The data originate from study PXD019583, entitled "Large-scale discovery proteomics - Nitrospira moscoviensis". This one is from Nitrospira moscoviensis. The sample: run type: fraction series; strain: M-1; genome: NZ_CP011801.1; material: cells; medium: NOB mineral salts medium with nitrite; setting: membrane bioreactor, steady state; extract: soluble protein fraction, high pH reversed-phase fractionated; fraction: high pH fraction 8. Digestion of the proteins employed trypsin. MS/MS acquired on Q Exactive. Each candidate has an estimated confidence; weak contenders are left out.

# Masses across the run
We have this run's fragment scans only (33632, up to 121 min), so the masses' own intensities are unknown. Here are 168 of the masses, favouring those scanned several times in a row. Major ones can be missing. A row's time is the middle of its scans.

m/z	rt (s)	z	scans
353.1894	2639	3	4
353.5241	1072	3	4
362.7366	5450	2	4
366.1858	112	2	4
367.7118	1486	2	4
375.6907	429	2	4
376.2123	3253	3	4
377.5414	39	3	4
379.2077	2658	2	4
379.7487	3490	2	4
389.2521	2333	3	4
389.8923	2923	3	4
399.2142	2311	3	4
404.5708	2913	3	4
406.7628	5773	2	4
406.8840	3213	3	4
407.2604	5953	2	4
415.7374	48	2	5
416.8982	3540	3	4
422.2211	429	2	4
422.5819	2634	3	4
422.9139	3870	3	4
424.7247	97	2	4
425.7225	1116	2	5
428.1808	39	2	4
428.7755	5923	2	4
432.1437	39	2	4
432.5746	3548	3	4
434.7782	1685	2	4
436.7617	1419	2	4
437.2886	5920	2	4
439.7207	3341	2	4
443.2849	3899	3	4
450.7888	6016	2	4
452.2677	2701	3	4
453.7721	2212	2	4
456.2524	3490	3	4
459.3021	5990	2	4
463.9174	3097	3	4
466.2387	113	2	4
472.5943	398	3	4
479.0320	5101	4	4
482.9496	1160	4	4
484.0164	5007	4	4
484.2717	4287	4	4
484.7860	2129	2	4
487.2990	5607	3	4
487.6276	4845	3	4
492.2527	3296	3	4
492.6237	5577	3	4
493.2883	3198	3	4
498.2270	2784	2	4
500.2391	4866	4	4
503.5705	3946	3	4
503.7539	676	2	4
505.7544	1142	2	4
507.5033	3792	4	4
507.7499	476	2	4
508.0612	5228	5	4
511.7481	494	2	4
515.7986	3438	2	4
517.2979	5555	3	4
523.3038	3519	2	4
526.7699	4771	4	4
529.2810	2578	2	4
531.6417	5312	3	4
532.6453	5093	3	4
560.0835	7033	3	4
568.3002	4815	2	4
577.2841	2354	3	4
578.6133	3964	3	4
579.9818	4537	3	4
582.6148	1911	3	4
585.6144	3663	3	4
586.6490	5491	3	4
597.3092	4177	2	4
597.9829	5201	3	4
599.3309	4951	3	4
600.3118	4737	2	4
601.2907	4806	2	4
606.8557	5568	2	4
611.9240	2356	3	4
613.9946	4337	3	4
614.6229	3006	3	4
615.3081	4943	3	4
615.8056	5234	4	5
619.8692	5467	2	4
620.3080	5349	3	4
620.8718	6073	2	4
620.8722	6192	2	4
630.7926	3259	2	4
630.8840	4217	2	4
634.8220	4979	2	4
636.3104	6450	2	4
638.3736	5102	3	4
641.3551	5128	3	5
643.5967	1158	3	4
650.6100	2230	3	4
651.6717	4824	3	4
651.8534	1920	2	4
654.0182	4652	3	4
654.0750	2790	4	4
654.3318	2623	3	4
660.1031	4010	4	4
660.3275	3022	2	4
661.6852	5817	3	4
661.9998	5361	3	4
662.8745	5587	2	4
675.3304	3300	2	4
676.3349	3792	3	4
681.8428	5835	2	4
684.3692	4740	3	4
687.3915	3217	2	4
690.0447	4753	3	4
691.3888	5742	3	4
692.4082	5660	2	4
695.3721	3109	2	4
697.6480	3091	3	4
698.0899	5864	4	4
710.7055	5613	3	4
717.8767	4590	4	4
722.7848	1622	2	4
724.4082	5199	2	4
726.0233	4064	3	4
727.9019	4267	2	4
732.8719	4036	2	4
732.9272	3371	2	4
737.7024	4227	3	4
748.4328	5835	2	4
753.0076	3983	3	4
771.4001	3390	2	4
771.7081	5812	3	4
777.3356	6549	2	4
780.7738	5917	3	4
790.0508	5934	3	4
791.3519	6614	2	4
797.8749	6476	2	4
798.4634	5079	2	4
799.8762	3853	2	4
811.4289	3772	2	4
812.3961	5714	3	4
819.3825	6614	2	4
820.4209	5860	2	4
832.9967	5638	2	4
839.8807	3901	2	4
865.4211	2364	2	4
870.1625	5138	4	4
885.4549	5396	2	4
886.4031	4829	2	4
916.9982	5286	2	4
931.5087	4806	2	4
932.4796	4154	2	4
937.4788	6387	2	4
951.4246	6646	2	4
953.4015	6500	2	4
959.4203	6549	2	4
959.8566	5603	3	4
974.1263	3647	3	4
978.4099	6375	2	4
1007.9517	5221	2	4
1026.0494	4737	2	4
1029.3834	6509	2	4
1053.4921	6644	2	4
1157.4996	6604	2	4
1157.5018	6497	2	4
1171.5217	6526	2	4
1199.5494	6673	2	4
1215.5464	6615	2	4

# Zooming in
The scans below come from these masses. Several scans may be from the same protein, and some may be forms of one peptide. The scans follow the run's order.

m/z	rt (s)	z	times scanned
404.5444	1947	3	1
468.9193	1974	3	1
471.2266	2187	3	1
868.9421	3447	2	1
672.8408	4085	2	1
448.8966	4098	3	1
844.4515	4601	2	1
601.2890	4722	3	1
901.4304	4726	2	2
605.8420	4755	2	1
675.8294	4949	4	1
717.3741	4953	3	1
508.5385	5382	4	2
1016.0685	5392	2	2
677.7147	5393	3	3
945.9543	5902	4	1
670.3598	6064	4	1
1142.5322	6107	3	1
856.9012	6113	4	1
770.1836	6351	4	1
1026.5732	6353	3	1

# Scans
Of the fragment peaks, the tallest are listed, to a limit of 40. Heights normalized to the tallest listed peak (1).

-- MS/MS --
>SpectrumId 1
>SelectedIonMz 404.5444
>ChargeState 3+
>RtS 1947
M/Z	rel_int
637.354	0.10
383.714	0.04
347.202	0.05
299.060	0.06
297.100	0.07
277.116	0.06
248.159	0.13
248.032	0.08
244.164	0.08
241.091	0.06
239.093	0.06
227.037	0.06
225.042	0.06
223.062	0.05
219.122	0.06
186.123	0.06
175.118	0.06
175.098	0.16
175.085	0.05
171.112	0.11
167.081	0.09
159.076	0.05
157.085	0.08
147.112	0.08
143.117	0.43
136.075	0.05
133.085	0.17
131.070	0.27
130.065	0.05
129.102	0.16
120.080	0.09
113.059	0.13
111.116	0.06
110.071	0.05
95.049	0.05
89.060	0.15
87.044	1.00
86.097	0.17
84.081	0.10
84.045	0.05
Ranked matches: {"EMGKPPAAWPK": 0.90}
Protein: Elongation factor Ts (tsf, A0A0K2GC36)
Fragment ions: 147.112 is y1; 244.164 is y2; 383.714 is y7²⁺; 129.102 is y1-H2O; 84.045 is immonium E-H2O; 84.081 is immonium K-NH3

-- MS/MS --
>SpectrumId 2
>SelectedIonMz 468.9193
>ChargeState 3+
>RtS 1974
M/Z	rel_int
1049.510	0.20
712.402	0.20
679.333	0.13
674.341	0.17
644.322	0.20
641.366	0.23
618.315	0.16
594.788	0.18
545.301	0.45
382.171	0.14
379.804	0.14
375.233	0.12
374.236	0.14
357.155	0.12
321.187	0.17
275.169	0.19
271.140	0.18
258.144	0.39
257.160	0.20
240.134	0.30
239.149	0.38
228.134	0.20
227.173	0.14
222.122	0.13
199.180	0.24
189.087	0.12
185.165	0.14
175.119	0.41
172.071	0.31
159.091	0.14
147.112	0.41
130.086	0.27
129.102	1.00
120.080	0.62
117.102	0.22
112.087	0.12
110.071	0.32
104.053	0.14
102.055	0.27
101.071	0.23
Ranked matches: {"VQKFDLEGNVQK": 0.99}
Protein: Putative NHL repeat protein (NITMOv2_1342, A0A0K2G9Z7)
Fragment ions: 147.112 is y1; 275.169 is y2; 374.236 is y3; 545.301 is y5; 674.341 is y6; 1049.510 is y9; 228.134 is b2; 618.315 is b5; 129.102 is y1-H2O; 130.086 is y1-NH3; 257.160 is y2-H2O; 258.144 is y2-NH3; 644.322 is y11-H2O²⁺; 271.140 is internal-GNV; 101.071 is immonium Q; 102.055 is immonium E; 120.080 is immonium F

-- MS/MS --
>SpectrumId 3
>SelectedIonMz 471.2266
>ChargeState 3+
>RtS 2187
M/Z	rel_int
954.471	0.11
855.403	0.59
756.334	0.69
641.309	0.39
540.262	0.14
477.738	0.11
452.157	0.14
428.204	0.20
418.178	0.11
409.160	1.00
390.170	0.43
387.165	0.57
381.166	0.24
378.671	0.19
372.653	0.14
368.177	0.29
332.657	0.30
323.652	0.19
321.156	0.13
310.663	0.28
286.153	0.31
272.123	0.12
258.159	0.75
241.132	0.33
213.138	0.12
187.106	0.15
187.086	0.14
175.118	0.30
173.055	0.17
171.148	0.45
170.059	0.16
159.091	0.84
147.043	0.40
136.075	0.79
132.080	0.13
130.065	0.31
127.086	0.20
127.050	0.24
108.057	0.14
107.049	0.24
Ranked matches: {"GDVWVVDTNNHR": 0.99}
Protein: Putative NHL repeat protein (NITMOv2_1342, A0A0K2G9Z7)
Fragment ions: 175.118 is y1; 540.262 is y4; 641.309 is y5; 321.156 is y5²⁺; 756.334 is y6; 378.671 is y6²⁺; 855.403 is y7; 428.204 is y7²⁺; 954.471 is y8; 477.738 is y8²⁺; 173.055 is b2; 272.123 is b3; 159.091 is immonium W

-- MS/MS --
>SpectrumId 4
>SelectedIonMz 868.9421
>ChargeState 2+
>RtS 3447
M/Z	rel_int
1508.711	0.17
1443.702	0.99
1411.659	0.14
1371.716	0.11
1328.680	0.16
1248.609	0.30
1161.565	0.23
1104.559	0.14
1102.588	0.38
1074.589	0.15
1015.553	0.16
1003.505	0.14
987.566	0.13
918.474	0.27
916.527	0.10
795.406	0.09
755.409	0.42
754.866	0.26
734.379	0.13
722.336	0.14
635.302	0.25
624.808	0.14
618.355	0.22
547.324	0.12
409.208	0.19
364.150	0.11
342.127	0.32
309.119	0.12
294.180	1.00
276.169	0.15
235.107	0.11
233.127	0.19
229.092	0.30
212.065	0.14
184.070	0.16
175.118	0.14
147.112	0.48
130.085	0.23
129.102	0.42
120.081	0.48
Ranked matches: {"FSELTRPIASPEDFK": 0.99}
Protein: Putative NHL repeat protein (NITMOv2_1342, A0A0K2G9Z7)
Fragment ions: 147.112 is y1; 294.180 is y2; 409.208 is y3; 635.302 is y5; 722.336 is y6; 1003.505 is y9; 795.406 is y14²⁺; 235.107 is b2; 364.150 is b3; 734.379 is b6; 1015.553 is b9; 1102.588 is b10; 1328.680 is b12; 1443.702 is b13; 129.102 is y1-H2O; 130.085 is y1-NH3; 276.169 is y2-H2O; 1074.589 is a10; 342.127 is internal-PED; 120.081 is immonium F
Likely also present: NNPYSGWYHAATTVR, 2+, precursor 868.91. Ions: 175.118 is y1; 229.092 is b2; 618.355 is y6; 755.409 is y7; 918.474 is y8; 1104.559 is y9; 1248.609 is y11

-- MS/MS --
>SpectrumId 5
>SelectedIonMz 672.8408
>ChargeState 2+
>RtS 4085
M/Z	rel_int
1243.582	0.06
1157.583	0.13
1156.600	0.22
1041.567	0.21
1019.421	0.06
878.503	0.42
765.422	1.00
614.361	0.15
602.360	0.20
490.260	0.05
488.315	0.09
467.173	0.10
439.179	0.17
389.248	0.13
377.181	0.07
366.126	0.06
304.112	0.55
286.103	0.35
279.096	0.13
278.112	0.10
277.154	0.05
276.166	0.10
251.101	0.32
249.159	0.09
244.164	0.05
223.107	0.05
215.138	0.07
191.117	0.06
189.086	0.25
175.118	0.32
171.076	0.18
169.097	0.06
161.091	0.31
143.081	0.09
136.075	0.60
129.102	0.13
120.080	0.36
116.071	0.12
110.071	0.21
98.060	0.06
Ranked matches: {"TSDYIYNVLTR": 0.99}
Protein: Protein translocase subunit SecY (secY, A0A0K2G9W1)
Fragment ions: 175.118 is y1; 276.166 is y2; 389.248 is y3; 488.315 is y4; 602.360 is y5; 765.422 is y6; 878.503 is y7; 1041.567 is y8; 1156.600 is y9; 189.086 is b2; 304.112 is b3; 467.173 is b4; 171.076 is b2-H2O; 286.103 is b3-H2O; 161.091 is a2; 439.179 is a4; 215.138 is internal-LT; 249.159 is internal-YI-CO; 251.101 is internal-DY-CO; 277.154 is internal-YI; 278.112 is internal-YN; 279.096 is internal-DY; 366.126 is internal-SDY; 377.181 is internal-YNV; 490.260 is internal-IYNV; 136.075 is immonium Y

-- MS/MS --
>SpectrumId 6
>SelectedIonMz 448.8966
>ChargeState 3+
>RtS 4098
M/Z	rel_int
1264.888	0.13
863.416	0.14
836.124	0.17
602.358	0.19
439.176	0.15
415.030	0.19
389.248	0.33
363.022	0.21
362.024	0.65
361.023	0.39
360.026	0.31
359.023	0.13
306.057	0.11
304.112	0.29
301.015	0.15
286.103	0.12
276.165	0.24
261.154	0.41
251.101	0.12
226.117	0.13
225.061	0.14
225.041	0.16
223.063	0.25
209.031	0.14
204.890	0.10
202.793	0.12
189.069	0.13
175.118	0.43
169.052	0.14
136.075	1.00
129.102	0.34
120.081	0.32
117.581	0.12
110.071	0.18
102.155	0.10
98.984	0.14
Same neutral mass as scan 5, in a different charge state and at about the same time. Shared peaks include scan 5's b3, y1, y2, y3 and y5.
Ranked matches: {"TSDYIYNVLTR": 0.99}
Protein: Protein translocase subunit SecY (secY, A0A0K2G9W1)
Fragment ions: 175.118 is y1; 276.165 is y2; 389.248 is y3; 602.358 is y5; 304.112 is b3; 286.103 is b3-H2O; 136.075 is immonium Y

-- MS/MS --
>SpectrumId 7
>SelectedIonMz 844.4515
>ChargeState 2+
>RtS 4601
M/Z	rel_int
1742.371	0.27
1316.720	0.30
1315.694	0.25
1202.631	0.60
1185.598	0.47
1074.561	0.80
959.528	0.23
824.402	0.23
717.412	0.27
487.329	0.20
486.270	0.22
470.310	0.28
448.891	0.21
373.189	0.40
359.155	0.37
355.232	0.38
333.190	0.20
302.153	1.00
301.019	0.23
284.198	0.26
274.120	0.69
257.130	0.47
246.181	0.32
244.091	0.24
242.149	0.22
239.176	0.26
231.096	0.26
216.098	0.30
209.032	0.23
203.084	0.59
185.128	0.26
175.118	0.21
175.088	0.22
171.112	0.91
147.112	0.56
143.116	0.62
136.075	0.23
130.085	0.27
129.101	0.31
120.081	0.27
Ranked matches: {"VAMALQDELTEQIVK": 0.90}
Protein: Antagonist of RsbT (rsbS, A0A0K2GDS4)
Fragment ions: 147.112 is y1; 246.181 is y2; 487.329 is y4; 717.412 is y6; 959.528 is y8; 1074.561 is y9; 1202.631 is y10; 1315.694 is y11; 171.112 is b2; 302.153 is b3; 373.189 is b4; 486.270 is b5; 129.101 is y1-H2O; 130.085 is y1-NH3; 1185.598 is y10-NH3; 143.116 is a2; 175.088 is internal-AM-CO; 185.128 is internal-AL; 203.084 is internal-AM; 216.098 is internal-QD-CO; 231.096 is internal-TE; 242.149 is internal-LQ; 244.091 is internal-QD; 274.120 is internal-AMA; 359.155 is internal-TEQ

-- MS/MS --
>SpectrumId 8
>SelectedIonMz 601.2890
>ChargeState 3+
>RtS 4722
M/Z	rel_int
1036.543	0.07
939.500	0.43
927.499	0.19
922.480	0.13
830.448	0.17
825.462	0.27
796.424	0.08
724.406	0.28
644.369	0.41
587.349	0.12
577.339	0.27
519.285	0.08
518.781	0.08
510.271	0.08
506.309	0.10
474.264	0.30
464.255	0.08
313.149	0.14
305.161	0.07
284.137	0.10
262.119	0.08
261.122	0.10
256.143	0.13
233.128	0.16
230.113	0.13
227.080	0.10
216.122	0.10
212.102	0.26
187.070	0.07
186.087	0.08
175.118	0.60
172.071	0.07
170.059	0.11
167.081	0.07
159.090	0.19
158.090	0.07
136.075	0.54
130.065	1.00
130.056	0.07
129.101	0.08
Ranked matches: {"GNGEGQFNAPWGIAIDR": 0.90}
Protein: Putative NHL repeat protein (NITMOv2_1342, A0A0K2G9Z7)
Fragment ions: 175.118 is y1; 474.264 is y4; 587.349 is y5; 644.369 is y6; 830.448 is y7; 927.499 is y8; 464.255 is y8²⁺; 172.071 is b2; 158.090 is y1-NH3; 159.090 is immonium W
Likely also present: YPNTFAALFR, 2+, precursor 600.31. Ions: 261.122 is b2; 506.309 is y4; 577.339 is y5; 724.406 is y6; 825.462 is y7; 939.500 is y8

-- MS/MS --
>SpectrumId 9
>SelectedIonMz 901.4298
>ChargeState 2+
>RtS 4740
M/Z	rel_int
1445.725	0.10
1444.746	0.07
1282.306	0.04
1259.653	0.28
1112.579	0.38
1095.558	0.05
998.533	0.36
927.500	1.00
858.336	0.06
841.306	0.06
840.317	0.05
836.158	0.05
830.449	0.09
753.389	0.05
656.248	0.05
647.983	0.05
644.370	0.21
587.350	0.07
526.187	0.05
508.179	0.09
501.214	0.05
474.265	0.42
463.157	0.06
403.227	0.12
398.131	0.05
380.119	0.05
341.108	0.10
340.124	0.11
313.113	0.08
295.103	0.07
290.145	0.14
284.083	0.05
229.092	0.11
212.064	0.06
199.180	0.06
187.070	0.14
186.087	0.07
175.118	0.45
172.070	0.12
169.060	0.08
The same neutral mass as scan 8, in a different charge state and at about the same time. Recurring here: scan 8's b2, y1, y4, y5, y6, y7 and y8.
Ranked matches: {"GNGEGQFNAPWGIAIDR": 0.99}
Protein: Putative NHL repeat protein (NITMOv2_1342, A0A0K2G9Z7)
Fragment ions: 175.118 is y1; 290.145 is y2; 403.227 is y3; 474.265 is y4; 587.350 is y5; 644.370 is y6; 830.449 is y7; 927.500 is y8; 998.533 is y9; 1112.579 is y10; 1259.653 is y11; 172.070 is b2; 229.092 is b3; 1095.558 is y10-NH3; 212.064 is b3-NH3; 340.124 is b4-H2O; 341.108 is b4-NH3; 398.131 is b5-NH3; 526.187 is b6-NH3; 858.336 is b9-NH3; 169.060 is internal-GE-H2O; 186.087 is internal-GQ; 187.070 is internal-GE

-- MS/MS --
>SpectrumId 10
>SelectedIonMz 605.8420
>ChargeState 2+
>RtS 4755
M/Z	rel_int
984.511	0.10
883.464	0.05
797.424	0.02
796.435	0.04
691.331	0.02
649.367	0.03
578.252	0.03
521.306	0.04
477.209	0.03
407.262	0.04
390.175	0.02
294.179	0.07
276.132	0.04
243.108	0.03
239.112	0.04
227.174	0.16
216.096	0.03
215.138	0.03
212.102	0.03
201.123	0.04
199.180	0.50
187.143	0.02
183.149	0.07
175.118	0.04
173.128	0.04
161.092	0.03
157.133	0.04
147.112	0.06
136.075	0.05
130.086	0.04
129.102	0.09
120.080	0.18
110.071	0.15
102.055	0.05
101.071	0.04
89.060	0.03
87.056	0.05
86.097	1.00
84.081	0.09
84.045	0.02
Ranked matches: {"LLTSFQNIFK": 0.99}
Protein: Protein translocase subunit SecY (secY, A0A0K2G9W1)
Fragment ions: 147.112 is y1; 294.179 is y2; 407.262 is y3; 521.306 is y4; 649.367 is y5; 796.435 is y6; 883.464 is y7; 984.511 is y8; 227.174 is b2; 129.102 is y1-H2O; 130.086 is y1-NH3; 199.180 is a2; 187.143 is internal-LT-CO; 215.138 is internal-LT; 243.108 is internal-QN; 276.132 is internal-FQ; 390.175 is internal-FQN; 477.209 is internal-SFQN; 84.045 is immonium Q-NH3; 84.081 is immonium K-NH3; 86.097 is immonium L/I; 87.056 is immonium N; 101.071 is immonium Q; 120.080 is immonium F

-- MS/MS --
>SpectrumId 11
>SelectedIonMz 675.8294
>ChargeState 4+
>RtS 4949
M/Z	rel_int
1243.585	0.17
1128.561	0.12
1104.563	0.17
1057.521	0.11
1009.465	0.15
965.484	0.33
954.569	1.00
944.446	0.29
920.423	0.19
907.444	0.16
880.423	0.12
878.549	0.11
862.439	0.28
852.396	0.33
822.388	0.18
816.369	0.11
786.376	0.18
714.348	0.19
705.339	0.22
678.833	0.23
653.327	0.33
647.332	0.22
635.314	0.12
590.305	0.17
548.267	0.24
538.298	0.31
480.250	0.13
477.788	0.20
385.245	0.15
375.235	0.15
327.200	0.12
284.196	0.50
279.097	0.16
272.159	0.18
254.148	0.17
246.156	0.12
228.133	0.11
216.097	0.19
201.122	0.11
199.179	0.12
Ranked matches: {"SQSLRPTESGLYHDALGAYDYVTR via the M+1 peak": 0.90}
Protein: Serine aminopeptidase S33 domain-containing protein (NITMOv2_4550, A0A0K2GJ96)
Fragment ions: 375.235 is y3; 538.298 is y4; 653.327 is y5; 944.446 is y8; 1057.521 is y9; 1128.561 is y10; 1243.585 is y11; 216.097 is b2; 786.376 is b14²⁺; 548.267 is b15³⁺; 635.314 is y5-H2O

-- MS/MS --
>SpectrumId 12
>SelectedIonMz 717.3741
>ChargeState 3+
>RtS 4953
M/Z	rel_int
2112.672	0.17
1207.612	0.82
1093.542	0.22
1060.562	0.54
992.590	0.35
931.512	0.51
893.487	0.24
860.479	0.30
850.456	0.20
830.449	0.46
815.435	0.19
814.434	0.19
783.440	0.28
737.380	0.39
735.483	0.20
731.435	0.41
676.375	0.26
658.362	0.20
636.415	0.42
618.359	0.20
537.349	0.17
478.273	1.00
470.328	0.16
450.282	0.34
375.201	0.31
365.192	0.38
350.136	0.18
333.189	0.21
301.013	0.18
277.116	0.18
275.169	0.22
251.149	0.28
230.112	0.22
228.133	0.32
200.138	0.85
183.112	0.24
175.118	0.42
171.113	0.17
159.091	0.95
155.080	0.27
Ranked matches: {"VGAHIPTPGINGDALSDFLQK": 0.99}
Protein: Protein translocase subunit SecY (secY, A0A0K2G9W1)
Fragment ions: 275.169 is y2; 737.380 is y6; 850.456 is y7; 1093.542 is y10; 1207.612 is y11; 893.487 is y17²⁺; 228.133 is b3; 365.192 is b4; 478.273 is b5; 676.375 is b7; 830.449 is b9; 658.362 is b7-H2O; 200.138 is a3; 450.282 is a5; 155.080 is internal-PG; 171.113 is internal-GI; 251.149 is internal-HI; 350.136 is internal-SDF
Likely also present: NLFEAELALTGTR, 2+, precursor 717.88. Ions: 175.118 is y1; 333.189 is y3; 375.201 is b3; 731.435 is y7; 860.479 is y8; 931.512 is y9; 1060.562 is y10

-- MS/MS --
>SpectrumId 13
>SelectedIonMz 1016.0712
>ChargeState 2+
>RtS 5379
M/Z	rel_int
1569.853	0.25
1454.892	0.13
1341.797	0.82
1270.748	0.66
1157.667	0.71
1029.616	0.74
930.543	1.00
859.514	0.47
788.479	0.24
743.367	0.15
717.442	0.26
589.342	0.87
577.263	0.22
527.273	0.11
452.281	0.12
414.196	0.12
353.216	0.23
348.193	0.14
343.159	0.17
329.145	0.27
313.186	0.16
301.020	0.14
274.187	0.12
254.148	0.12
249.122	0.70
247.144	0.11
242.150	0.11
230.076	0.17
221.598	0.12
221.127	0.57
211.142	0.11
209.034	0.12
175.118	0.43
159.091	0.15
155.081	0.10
Ranked matches: {"TFVNDLALQVAAAKPAFVR": 0.99}
Protein: Elongation factor Ts (tsf, A0A0K2GC36)
Fragment ions: 175.118 is y1; 274.187 is y2; 589.342 is y5; 717.442 is y6; 788.479 is y7; 859.514 is y8; 930.543 is y9; 1029.616 is y10; 1157.667 is y11; 1270.748 is y12; 1341.797 is y13; 1454.892 is y14; 249.122 is b2; 348.193 is b3; 577.263 is b5; 743.367 is b7-H2O; 221.127 is a2; 230.076 is internal-ND; 242.150 is internal-LQ; 247.144 is internal-FV; 313.186 is internal-ALQ; 329.145 is internal-VND; 343.159 is internal-NDL; 414.196 is internal-NDLA

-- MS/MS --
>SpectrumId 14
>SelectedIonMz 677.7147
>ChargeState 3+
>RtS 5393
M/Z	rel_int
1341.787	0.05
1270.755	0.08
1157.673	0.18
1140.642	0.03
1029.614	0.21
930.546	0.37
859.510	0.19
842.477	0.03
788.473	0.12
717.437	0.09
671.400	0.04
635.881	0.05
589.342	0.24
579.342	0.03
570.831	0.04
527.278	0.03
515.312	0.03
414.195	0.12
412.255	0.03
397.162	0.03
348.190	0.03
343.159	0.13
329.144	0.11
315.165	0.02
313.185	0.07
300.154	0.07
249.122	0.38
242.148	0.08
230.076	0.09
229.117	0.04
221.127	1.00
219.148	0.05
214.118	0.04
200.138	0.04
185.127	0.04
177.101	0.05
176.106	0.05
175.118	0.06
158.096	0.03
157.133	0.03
Same neutral mass as scan 13, in a different charge state and at about the same time. The peaks in common include scan 13's y6, y7, y8, y9, y10, y11, y12 and y13.
Ranked matches: {"TFVNDLALQVAAAKPAFVR": 0.99}
Protein: Elongation factor Ts (tsf, A0A0K2GC36)
Fragment ions: 175.118 is y1; 589.342 is y5; 717.437 is y6; 788.473 is y7; 859.510 is y8; 930.546 is y9; 1029.614 is y10; 515.312 is y10²⁺; 1157.673 is y11; 579.342 is y11²⁺; 1270.755 is y12; 635.881 is y12²⁺; 1341.787 is y13; 671.400 is y13²⁺; 842.477 is y16²⁺; 249.122 is b2; 348.190 is b3; 1140.642 is y11-NH3; 570.831 is y11-NH3²⁺; 221.127 is a2; 157.133 is internal-LA-CO; 185.127 is internal-LA; 200.138 is internal-AK; 214.118 is internal-VN; 229.117 is internal-DL; 230.076 is internal-ND; 242.148 is internal-LQ; 300.154 is internal-DLA; 313.185 is internal-ALQ; 329.144 is internal-VND; 343.159 is internal-NDL; 412.255 is internal-ALQV; 414.195 is internal-NDLA

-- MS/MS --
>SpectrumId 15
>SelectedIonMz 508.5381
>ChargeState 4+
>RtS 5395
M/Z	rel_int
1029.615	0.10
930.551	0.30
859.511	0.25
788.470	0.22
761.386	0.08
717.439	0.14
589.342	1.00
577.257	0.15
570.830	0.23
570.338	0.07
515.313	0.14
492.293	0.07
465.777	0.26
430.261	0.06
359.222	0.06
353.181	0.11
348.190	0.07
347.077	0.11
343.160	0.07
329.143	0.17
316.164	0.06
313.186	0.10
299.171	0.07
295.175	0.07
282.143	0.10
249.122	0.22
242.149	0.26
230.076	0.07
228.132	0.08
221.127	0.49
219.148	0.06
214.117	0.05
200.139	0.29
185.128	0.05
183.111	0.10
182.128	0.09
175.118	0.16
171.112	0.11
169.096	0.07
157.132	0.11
Same neutral mass as scan 14, in a different charge state and at about the same time. Recurring here: that scan's y1, y5, y6, y7, y8, y9, y10 and y10²⁺.
Ranked matches: {"TFVNDLALQVAAAKPAFVR": 0.99}
Protein: Elongation factor Ts (tsf, A0A0K2GC36)
Fragment ions: 175.118 is y1; 492.293 is y4; 589.342 is y5; 295.175 is y5²⁺; 717.439 is y6; 359.222 is y6²⁺; 788.470 is y7; 859.511 is y8; 430.261 is y8²⁺; 930.551 is y9; 465.777 is y9²⁺; 1029.615 is y10; 515.313 is y10²⁺; 249.122 is b2; 348.190 is b3; 577.257 is b5; 761.386 is b7; 570.830 is y11-NH3²⁺; 221.127 is a2; 157.132 is internal-LA-CO; 169.096 is internal-PA; 171.112 is internal-VA; 185.128 is internal-LA; 200.139 is internal-AK; 214.117 is internal-VN; 228.132 is internal-QV; 230.076 is internal-ND; 242.149 is internal-LQ; 299.171 is internal-QVA; 313.186 is internal-ALQ; 316.164 is internal-PAF; 329.143 is internal-VND; 343.160 is internal-NDL

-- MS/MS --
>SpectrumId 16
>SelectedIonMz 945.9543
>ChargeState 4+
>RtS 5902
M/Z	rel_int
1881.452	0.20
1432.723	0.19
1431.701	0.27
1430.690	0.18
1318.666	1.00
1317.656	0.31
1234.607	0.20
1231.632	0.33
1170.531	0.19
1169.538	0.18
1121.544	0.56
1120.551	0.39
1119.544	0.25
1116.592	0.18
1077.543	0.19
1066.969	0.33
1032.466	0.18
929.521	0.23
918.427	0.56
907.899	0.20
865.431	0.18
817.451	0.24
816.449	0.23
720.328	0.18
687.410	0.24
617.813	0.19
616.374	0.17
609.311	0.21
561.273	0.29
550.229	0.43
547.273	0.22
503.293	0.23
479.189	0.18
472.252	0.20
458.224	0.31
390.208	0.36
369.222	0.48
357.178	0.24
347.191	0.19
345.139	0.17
Ranked matches: {"VQKFDNAGNFIILWGNFGAANANFHNPTGIAC(cam)DGK via the M+2 peak": 0.80, "VQKFDNAGNFIILWGN(deam)FGAANANFHNPTGIAC(cam)DGK via the M+1 peak": 0.05}
Protein: Putative NHL repeat protein (NITMOv2_1342, A0A0K2G9Z7)
Fragment ions under the best match: 479.189 is y4; 550.229 is y5; 720.328 is y7; 918.427 is y9; 1032.466 is y10; 1169.538 is y11; 907.899 is y18²⁺; 1066.969 is y21²⁺; 503.293 is b4; 1121.544 is b10; 561.273 is b10²⁺; 1234.607 is b11; 617.813 is b11²⁺; 1170.531 is y11 M+1

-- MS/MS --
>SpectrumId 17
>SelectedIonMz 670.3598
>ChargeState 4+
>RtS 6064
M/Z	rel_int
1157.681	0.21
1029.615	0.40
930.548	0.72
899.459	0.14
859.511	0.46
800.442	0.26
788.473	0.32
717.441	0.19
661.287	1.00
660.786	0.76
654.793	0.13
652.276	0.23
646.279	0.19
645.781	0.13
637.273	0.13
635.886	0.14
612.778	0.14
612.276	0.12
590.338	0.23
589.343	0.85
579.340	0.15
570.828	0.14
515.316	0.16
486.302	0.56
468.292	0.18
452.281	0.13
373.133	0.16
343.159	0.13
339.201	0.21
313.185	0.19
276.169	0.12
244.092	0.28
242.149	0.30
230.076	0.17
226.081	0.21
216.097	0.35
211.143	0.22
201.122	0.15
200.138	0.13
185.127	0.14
Compared with scan 13, this peptide measures about 647.28 Da heavier. Recurring here: that scan's y5, y6, y7, y8, y9, y10 and y11.
Ranked matches: {"NEEFKTFVNDLALQVAAAKPAFVR": 0.90}
Protein: Elongation factor Ts (tsf, A0A0K2GC36)
Fragment ions: 589.343 is y5; 717.441 is y6; 788.473 is y7; 859.511 is y8; 930.548 is y9; 1029.615 is y10; 515.316 is y10²⁺; 1157.681 is y11; 579.340 is y11²⁺; 635.886 is y12²⁺; 244.092 is b2; 373.133 is b3; 612.778 is b10²⁺; 570.828 is y11-NH3²⁺; 226.081 is b2-H2O; 216.097 is a2; 185.127 is internal-LA; 200.138 is internal-AK; 230.076 is internal-ND; 242.149 is internal-LQ; 276.169 is internal-FK; 313.185 is internal-ALQ; 343.159 is internal-NDL

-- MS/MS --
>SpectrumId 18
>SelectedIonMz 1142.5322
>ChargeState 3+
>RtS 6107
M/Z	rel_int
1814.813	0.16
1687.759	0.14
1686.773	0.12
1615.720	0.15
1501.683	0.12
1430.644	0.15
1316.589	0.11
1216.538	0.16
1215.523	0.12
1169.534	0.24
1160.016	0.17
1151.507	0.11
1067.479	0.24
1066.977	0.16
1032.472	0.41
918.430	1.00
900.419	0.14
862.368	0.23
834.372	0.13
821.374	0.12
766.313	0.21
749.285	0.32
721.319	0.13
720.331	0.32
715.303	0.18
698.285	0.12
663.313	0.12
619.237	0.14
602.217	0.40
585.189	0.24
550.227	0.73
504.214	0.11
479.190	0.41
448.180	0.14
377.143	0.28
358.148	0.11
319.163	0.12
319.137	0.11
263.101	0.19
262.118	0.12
Ranked matches: {"FDNAGNFIILWGNFGAANANFHNPTGIAC(cam)DGK via the M+2 peak": 0.99}
Protein: Putative NHL repeat protein (NITMOv2_1342, A0A0K2G9Z7)
Fragment ions: 319.163 is y3; 479.190 is y4; 550.227 is y5; 663.313 is y6; 720.331 is y7; 821.374 is y8; 918.430 is y9; 1032.472 is y10; 1169.534 is y11; 1316.589 is y12; 1430.644 is y13; 1501.683 is y14; 1615.720 is y15; 1814.813 is y18; 1066.977 is y21²⁺; 1160.016 is y22²⁺; 263.101 is b2; 377.143 is b3; 448.180 is b4; 766.313 is b7; 900.419 is y9-H2O; 602.217 is b6-NH3; 749.285 is b7-NH3; 862.368 is b8-NH3; 262.118 is internal-NF; 319.137 is internal-GNF; 358.148 is internal-WGN; 1067.479 is y21²⁺ M+1

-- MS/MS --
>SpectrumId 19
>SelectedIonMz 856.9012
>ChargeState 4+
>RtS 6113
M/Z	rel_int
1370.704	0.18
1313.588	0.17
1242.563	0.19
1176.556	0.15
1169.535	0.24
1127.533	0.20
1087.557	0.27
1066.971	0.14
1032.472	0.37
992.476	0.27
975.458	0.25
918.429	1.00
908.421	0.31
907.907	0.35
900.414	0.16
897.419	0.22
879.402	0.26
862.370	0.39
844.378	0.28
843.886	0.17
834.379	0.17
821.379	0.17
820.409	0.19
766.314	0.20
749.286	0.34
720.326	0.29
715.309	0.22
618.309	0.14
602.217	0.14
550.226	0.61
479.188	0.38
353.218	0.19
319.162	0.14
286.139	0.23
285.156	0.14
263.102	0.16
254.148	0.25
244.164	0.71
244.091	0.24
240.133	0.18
Ranked matches: {"FDNAGNFIILWGNFGAANANFHNPTGIAC(cam)DGK via the M+1 peak": 0.90}
Protein: Putative NHL repeat protein (NITMOv2_1342, A0A0K2G9Z7)
Fragment ions: 319.162 is y3; 479.188 is y4; 550.226 is y5; 720.326 is y7; 821.379 is y8; 918.429 is y9; 1032.472 is y10; 1169.535 is y11; 843.886 is y16²⁺; 907.907 is y18²⁺; 1066.971 is y21²⁺; 263.102 is b2; 766.314 is b7; 879.402 is b8; 992.476 is b9; 900.414 is y9-H2O; 602.217 is b6-NH3; 749.286 is b7-NH3; 862.370 is b8-NH3; 975.458 is b9-NH3; 1087.557 is b10-H2O

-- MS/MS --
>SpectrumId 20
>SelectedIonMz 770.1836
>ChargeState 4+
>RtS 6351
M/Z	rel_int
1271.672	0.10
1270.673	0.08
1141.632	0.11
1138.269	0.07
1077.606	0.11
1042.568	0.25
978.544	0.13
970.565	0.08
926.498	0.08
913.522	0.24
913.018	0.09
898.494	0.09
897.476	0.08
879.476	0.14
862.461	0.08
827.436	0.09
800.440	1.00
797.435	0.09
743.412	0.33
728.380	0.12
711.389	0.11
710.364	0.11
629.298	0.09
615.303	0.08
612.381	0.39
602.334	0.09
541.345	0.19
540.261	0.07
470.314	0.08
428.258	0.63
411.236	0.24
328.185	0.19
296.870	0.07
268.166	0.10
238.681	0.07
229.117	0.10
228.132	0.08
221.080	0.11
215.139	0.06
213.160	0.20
Ranked matches: {"VLDAETVVVGMRPAVAITLVELGMALPGVR via the M+1 peak": 0.90}
Protein: Antagonist of RsbT (rsbS, A0A0K2GDS4)
Fragment ions: 428.258 is y4; 541.345 is y5; 612.381 is y6; 743.412 is y7; 800.440 is y8; 913.522 is y9; 1042.568 is y10; 1141.632 is y11; 213.160 is b2; 328.185 is b3; 728.380 is b7; 827.436 is b8; 1270.673 is b12; 411.236 is y4-NH3; 710.364 is b7-H2O; 215.139 is internal-IT; 229.117 is internal-LD; 268.166 is internal-PAV; 1271.672 is b12 M+1

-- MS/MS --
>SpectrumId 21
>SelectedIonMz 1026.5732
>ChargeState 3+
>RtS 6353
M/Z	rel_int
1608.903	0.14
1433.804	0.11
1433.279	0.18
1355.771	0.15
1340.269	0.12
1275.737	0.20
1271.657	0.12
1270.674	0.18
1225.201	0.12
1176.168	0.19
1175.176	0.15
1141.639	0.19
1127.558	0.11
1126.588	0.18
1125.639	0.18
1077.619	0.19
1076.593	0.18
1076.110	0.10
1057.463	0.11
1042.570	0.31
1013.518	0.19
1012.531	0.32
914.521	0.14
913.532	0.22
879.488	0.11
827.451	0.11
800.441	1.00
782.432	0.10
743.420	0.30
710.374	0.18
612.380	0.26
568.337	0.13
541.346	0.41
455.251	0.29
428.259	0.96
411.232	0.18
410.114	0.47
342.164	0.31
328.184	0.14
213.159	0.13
Ranked matches: {"VLDAETVVVGMRPAVAITLVELGMALPGVR via the M+1 peak": 0.80}
Protein: Antagonist of RsbT (rsbS, A0A0K2GDS4), if the peptide is right
Fragment ions: 428.259 is y4; 541.346 is y5; 612.380 is y6; 743.420 is y7; 800.441 is y8; 913.532 is y9; 1042.570 is y10; 1141.639 is y11; 1355.771 is y13; 1076.110 is y21²⁺; 1125.639 is y22²⁺; 1175.176 is y23²⁺; 213.159 is b2; 328.184 is b3; 827.451 is b8; 1270.674 is b12; 411.232 is y4-NH3; 710.374 is b7-H2O

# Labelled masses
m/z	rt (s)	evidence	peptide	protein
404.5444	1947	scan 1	EMGKPPAAWPK	tsf
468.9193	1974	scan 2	VQKFDLEGNVQK	Putative NHL repeat protein (A0A0K2G9Z7)
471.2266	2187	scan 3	GDVWVVDTNNHR	Putative NHL repeat protein (A0A0K2G9Z7)
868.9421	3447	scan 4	FSELTRPIASPEDFK	Putative NHL repeat protein (A0A0K2G9Z7)
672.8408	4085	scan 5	TSDYIYNVLTR	secY
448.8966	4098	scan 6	TSDYIYNVLTR	secY
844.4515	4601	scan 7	VAMALQDELTEQIVK	rsbS
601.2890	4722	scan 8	GNGEGQFNAPWGIAIDR	Putative NHL repeat protein (A0A0K2G9Z7)
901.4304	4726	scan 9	GNGEGQFNAPWGIAIDR	Putative NHL repeat protein (A0A0K2G9Z7)
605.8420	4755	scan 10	LLTSFQNIFK	secY
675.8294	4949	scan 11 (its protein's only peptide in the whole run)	SQSLRPTESGLYHDALGAYDYVTR via the M+1 peak	Serine aminopeptidase S33 domain-containing protein (A0A0K2GJ96) (rests on one peptide)
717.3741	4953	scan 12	VGAHIPTPGINGDALSDFLQK	secY
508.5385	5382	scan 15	TFVNDLALQVAAAKPAFVR	tsf
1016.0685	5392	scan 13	TFVNDLALQVAAAKPAFVR	tsf
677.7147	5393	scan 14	TFVNDLALQVAAAKPAFVR	tsf
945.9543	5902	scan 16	VQKFDNAGNFIILWGNFGAANANFHNPTGIAC(cam)DGK via the M+2 peak (uncertain)	Putative NHL repeat protein (A0A0K2G9Z7)
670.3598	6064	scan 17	NEEFKTFVNDLALQVAAAKPAFVR	tsf
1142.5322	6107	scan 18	FDNAGNFIILWGNFGAANANFHNPTGIAC(cam)DGK via the M+2 peak	Putative NHL repeat protein (A0A0K2G9Z7)
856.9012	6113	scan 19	FDNAGNFIILWGNFGAANANFHNPTGIAC(cam)DGK via the M+1 peak	Putative NHL repeat protein (A0A0K2G9Z7)
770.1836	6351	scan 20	VLDAETVVVGMRPAVAITLVELGMALPGVR via the M+1 peak	rsbS
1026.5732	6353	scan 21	VLDAETVVVGMRPAVAITLVELGMALPGVR via the M+1 peak (uncertain)	rsbS, if the peptide is right

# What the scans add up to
- Scans 1, 13, 14, 15 and 17: 3 peptides of Elongation factor Ts (tsf, A0A0K2GC36). These scans cover residues 87-110 and 132-142 of its 198 residues.
- Scans 2, 3, 4, 8, 9, 16, 18 and 19: 6 peptides of Putative NHL repeat protein (NITMOv2_1342, A0A0K2G9Z7). These scans cover residues 82-96, 241-252, 705-751 and 770-786 of its 989 residues.
- Scans 5, 6, 10 and 12: 3 peptides of Protein translocase subunit SecY (secY, A0A0K2G9W1). These scans cover residues 5-14, 34-54 and 356-366 of its 439 residues.
- Scans 7 and 20: 2 peptides of Antagonist of RsbT (rsbS, A0A0K2GDS4). These scans cover residues 25-39 and 72-101 of its 127 residues. Scan 21 may belong here too.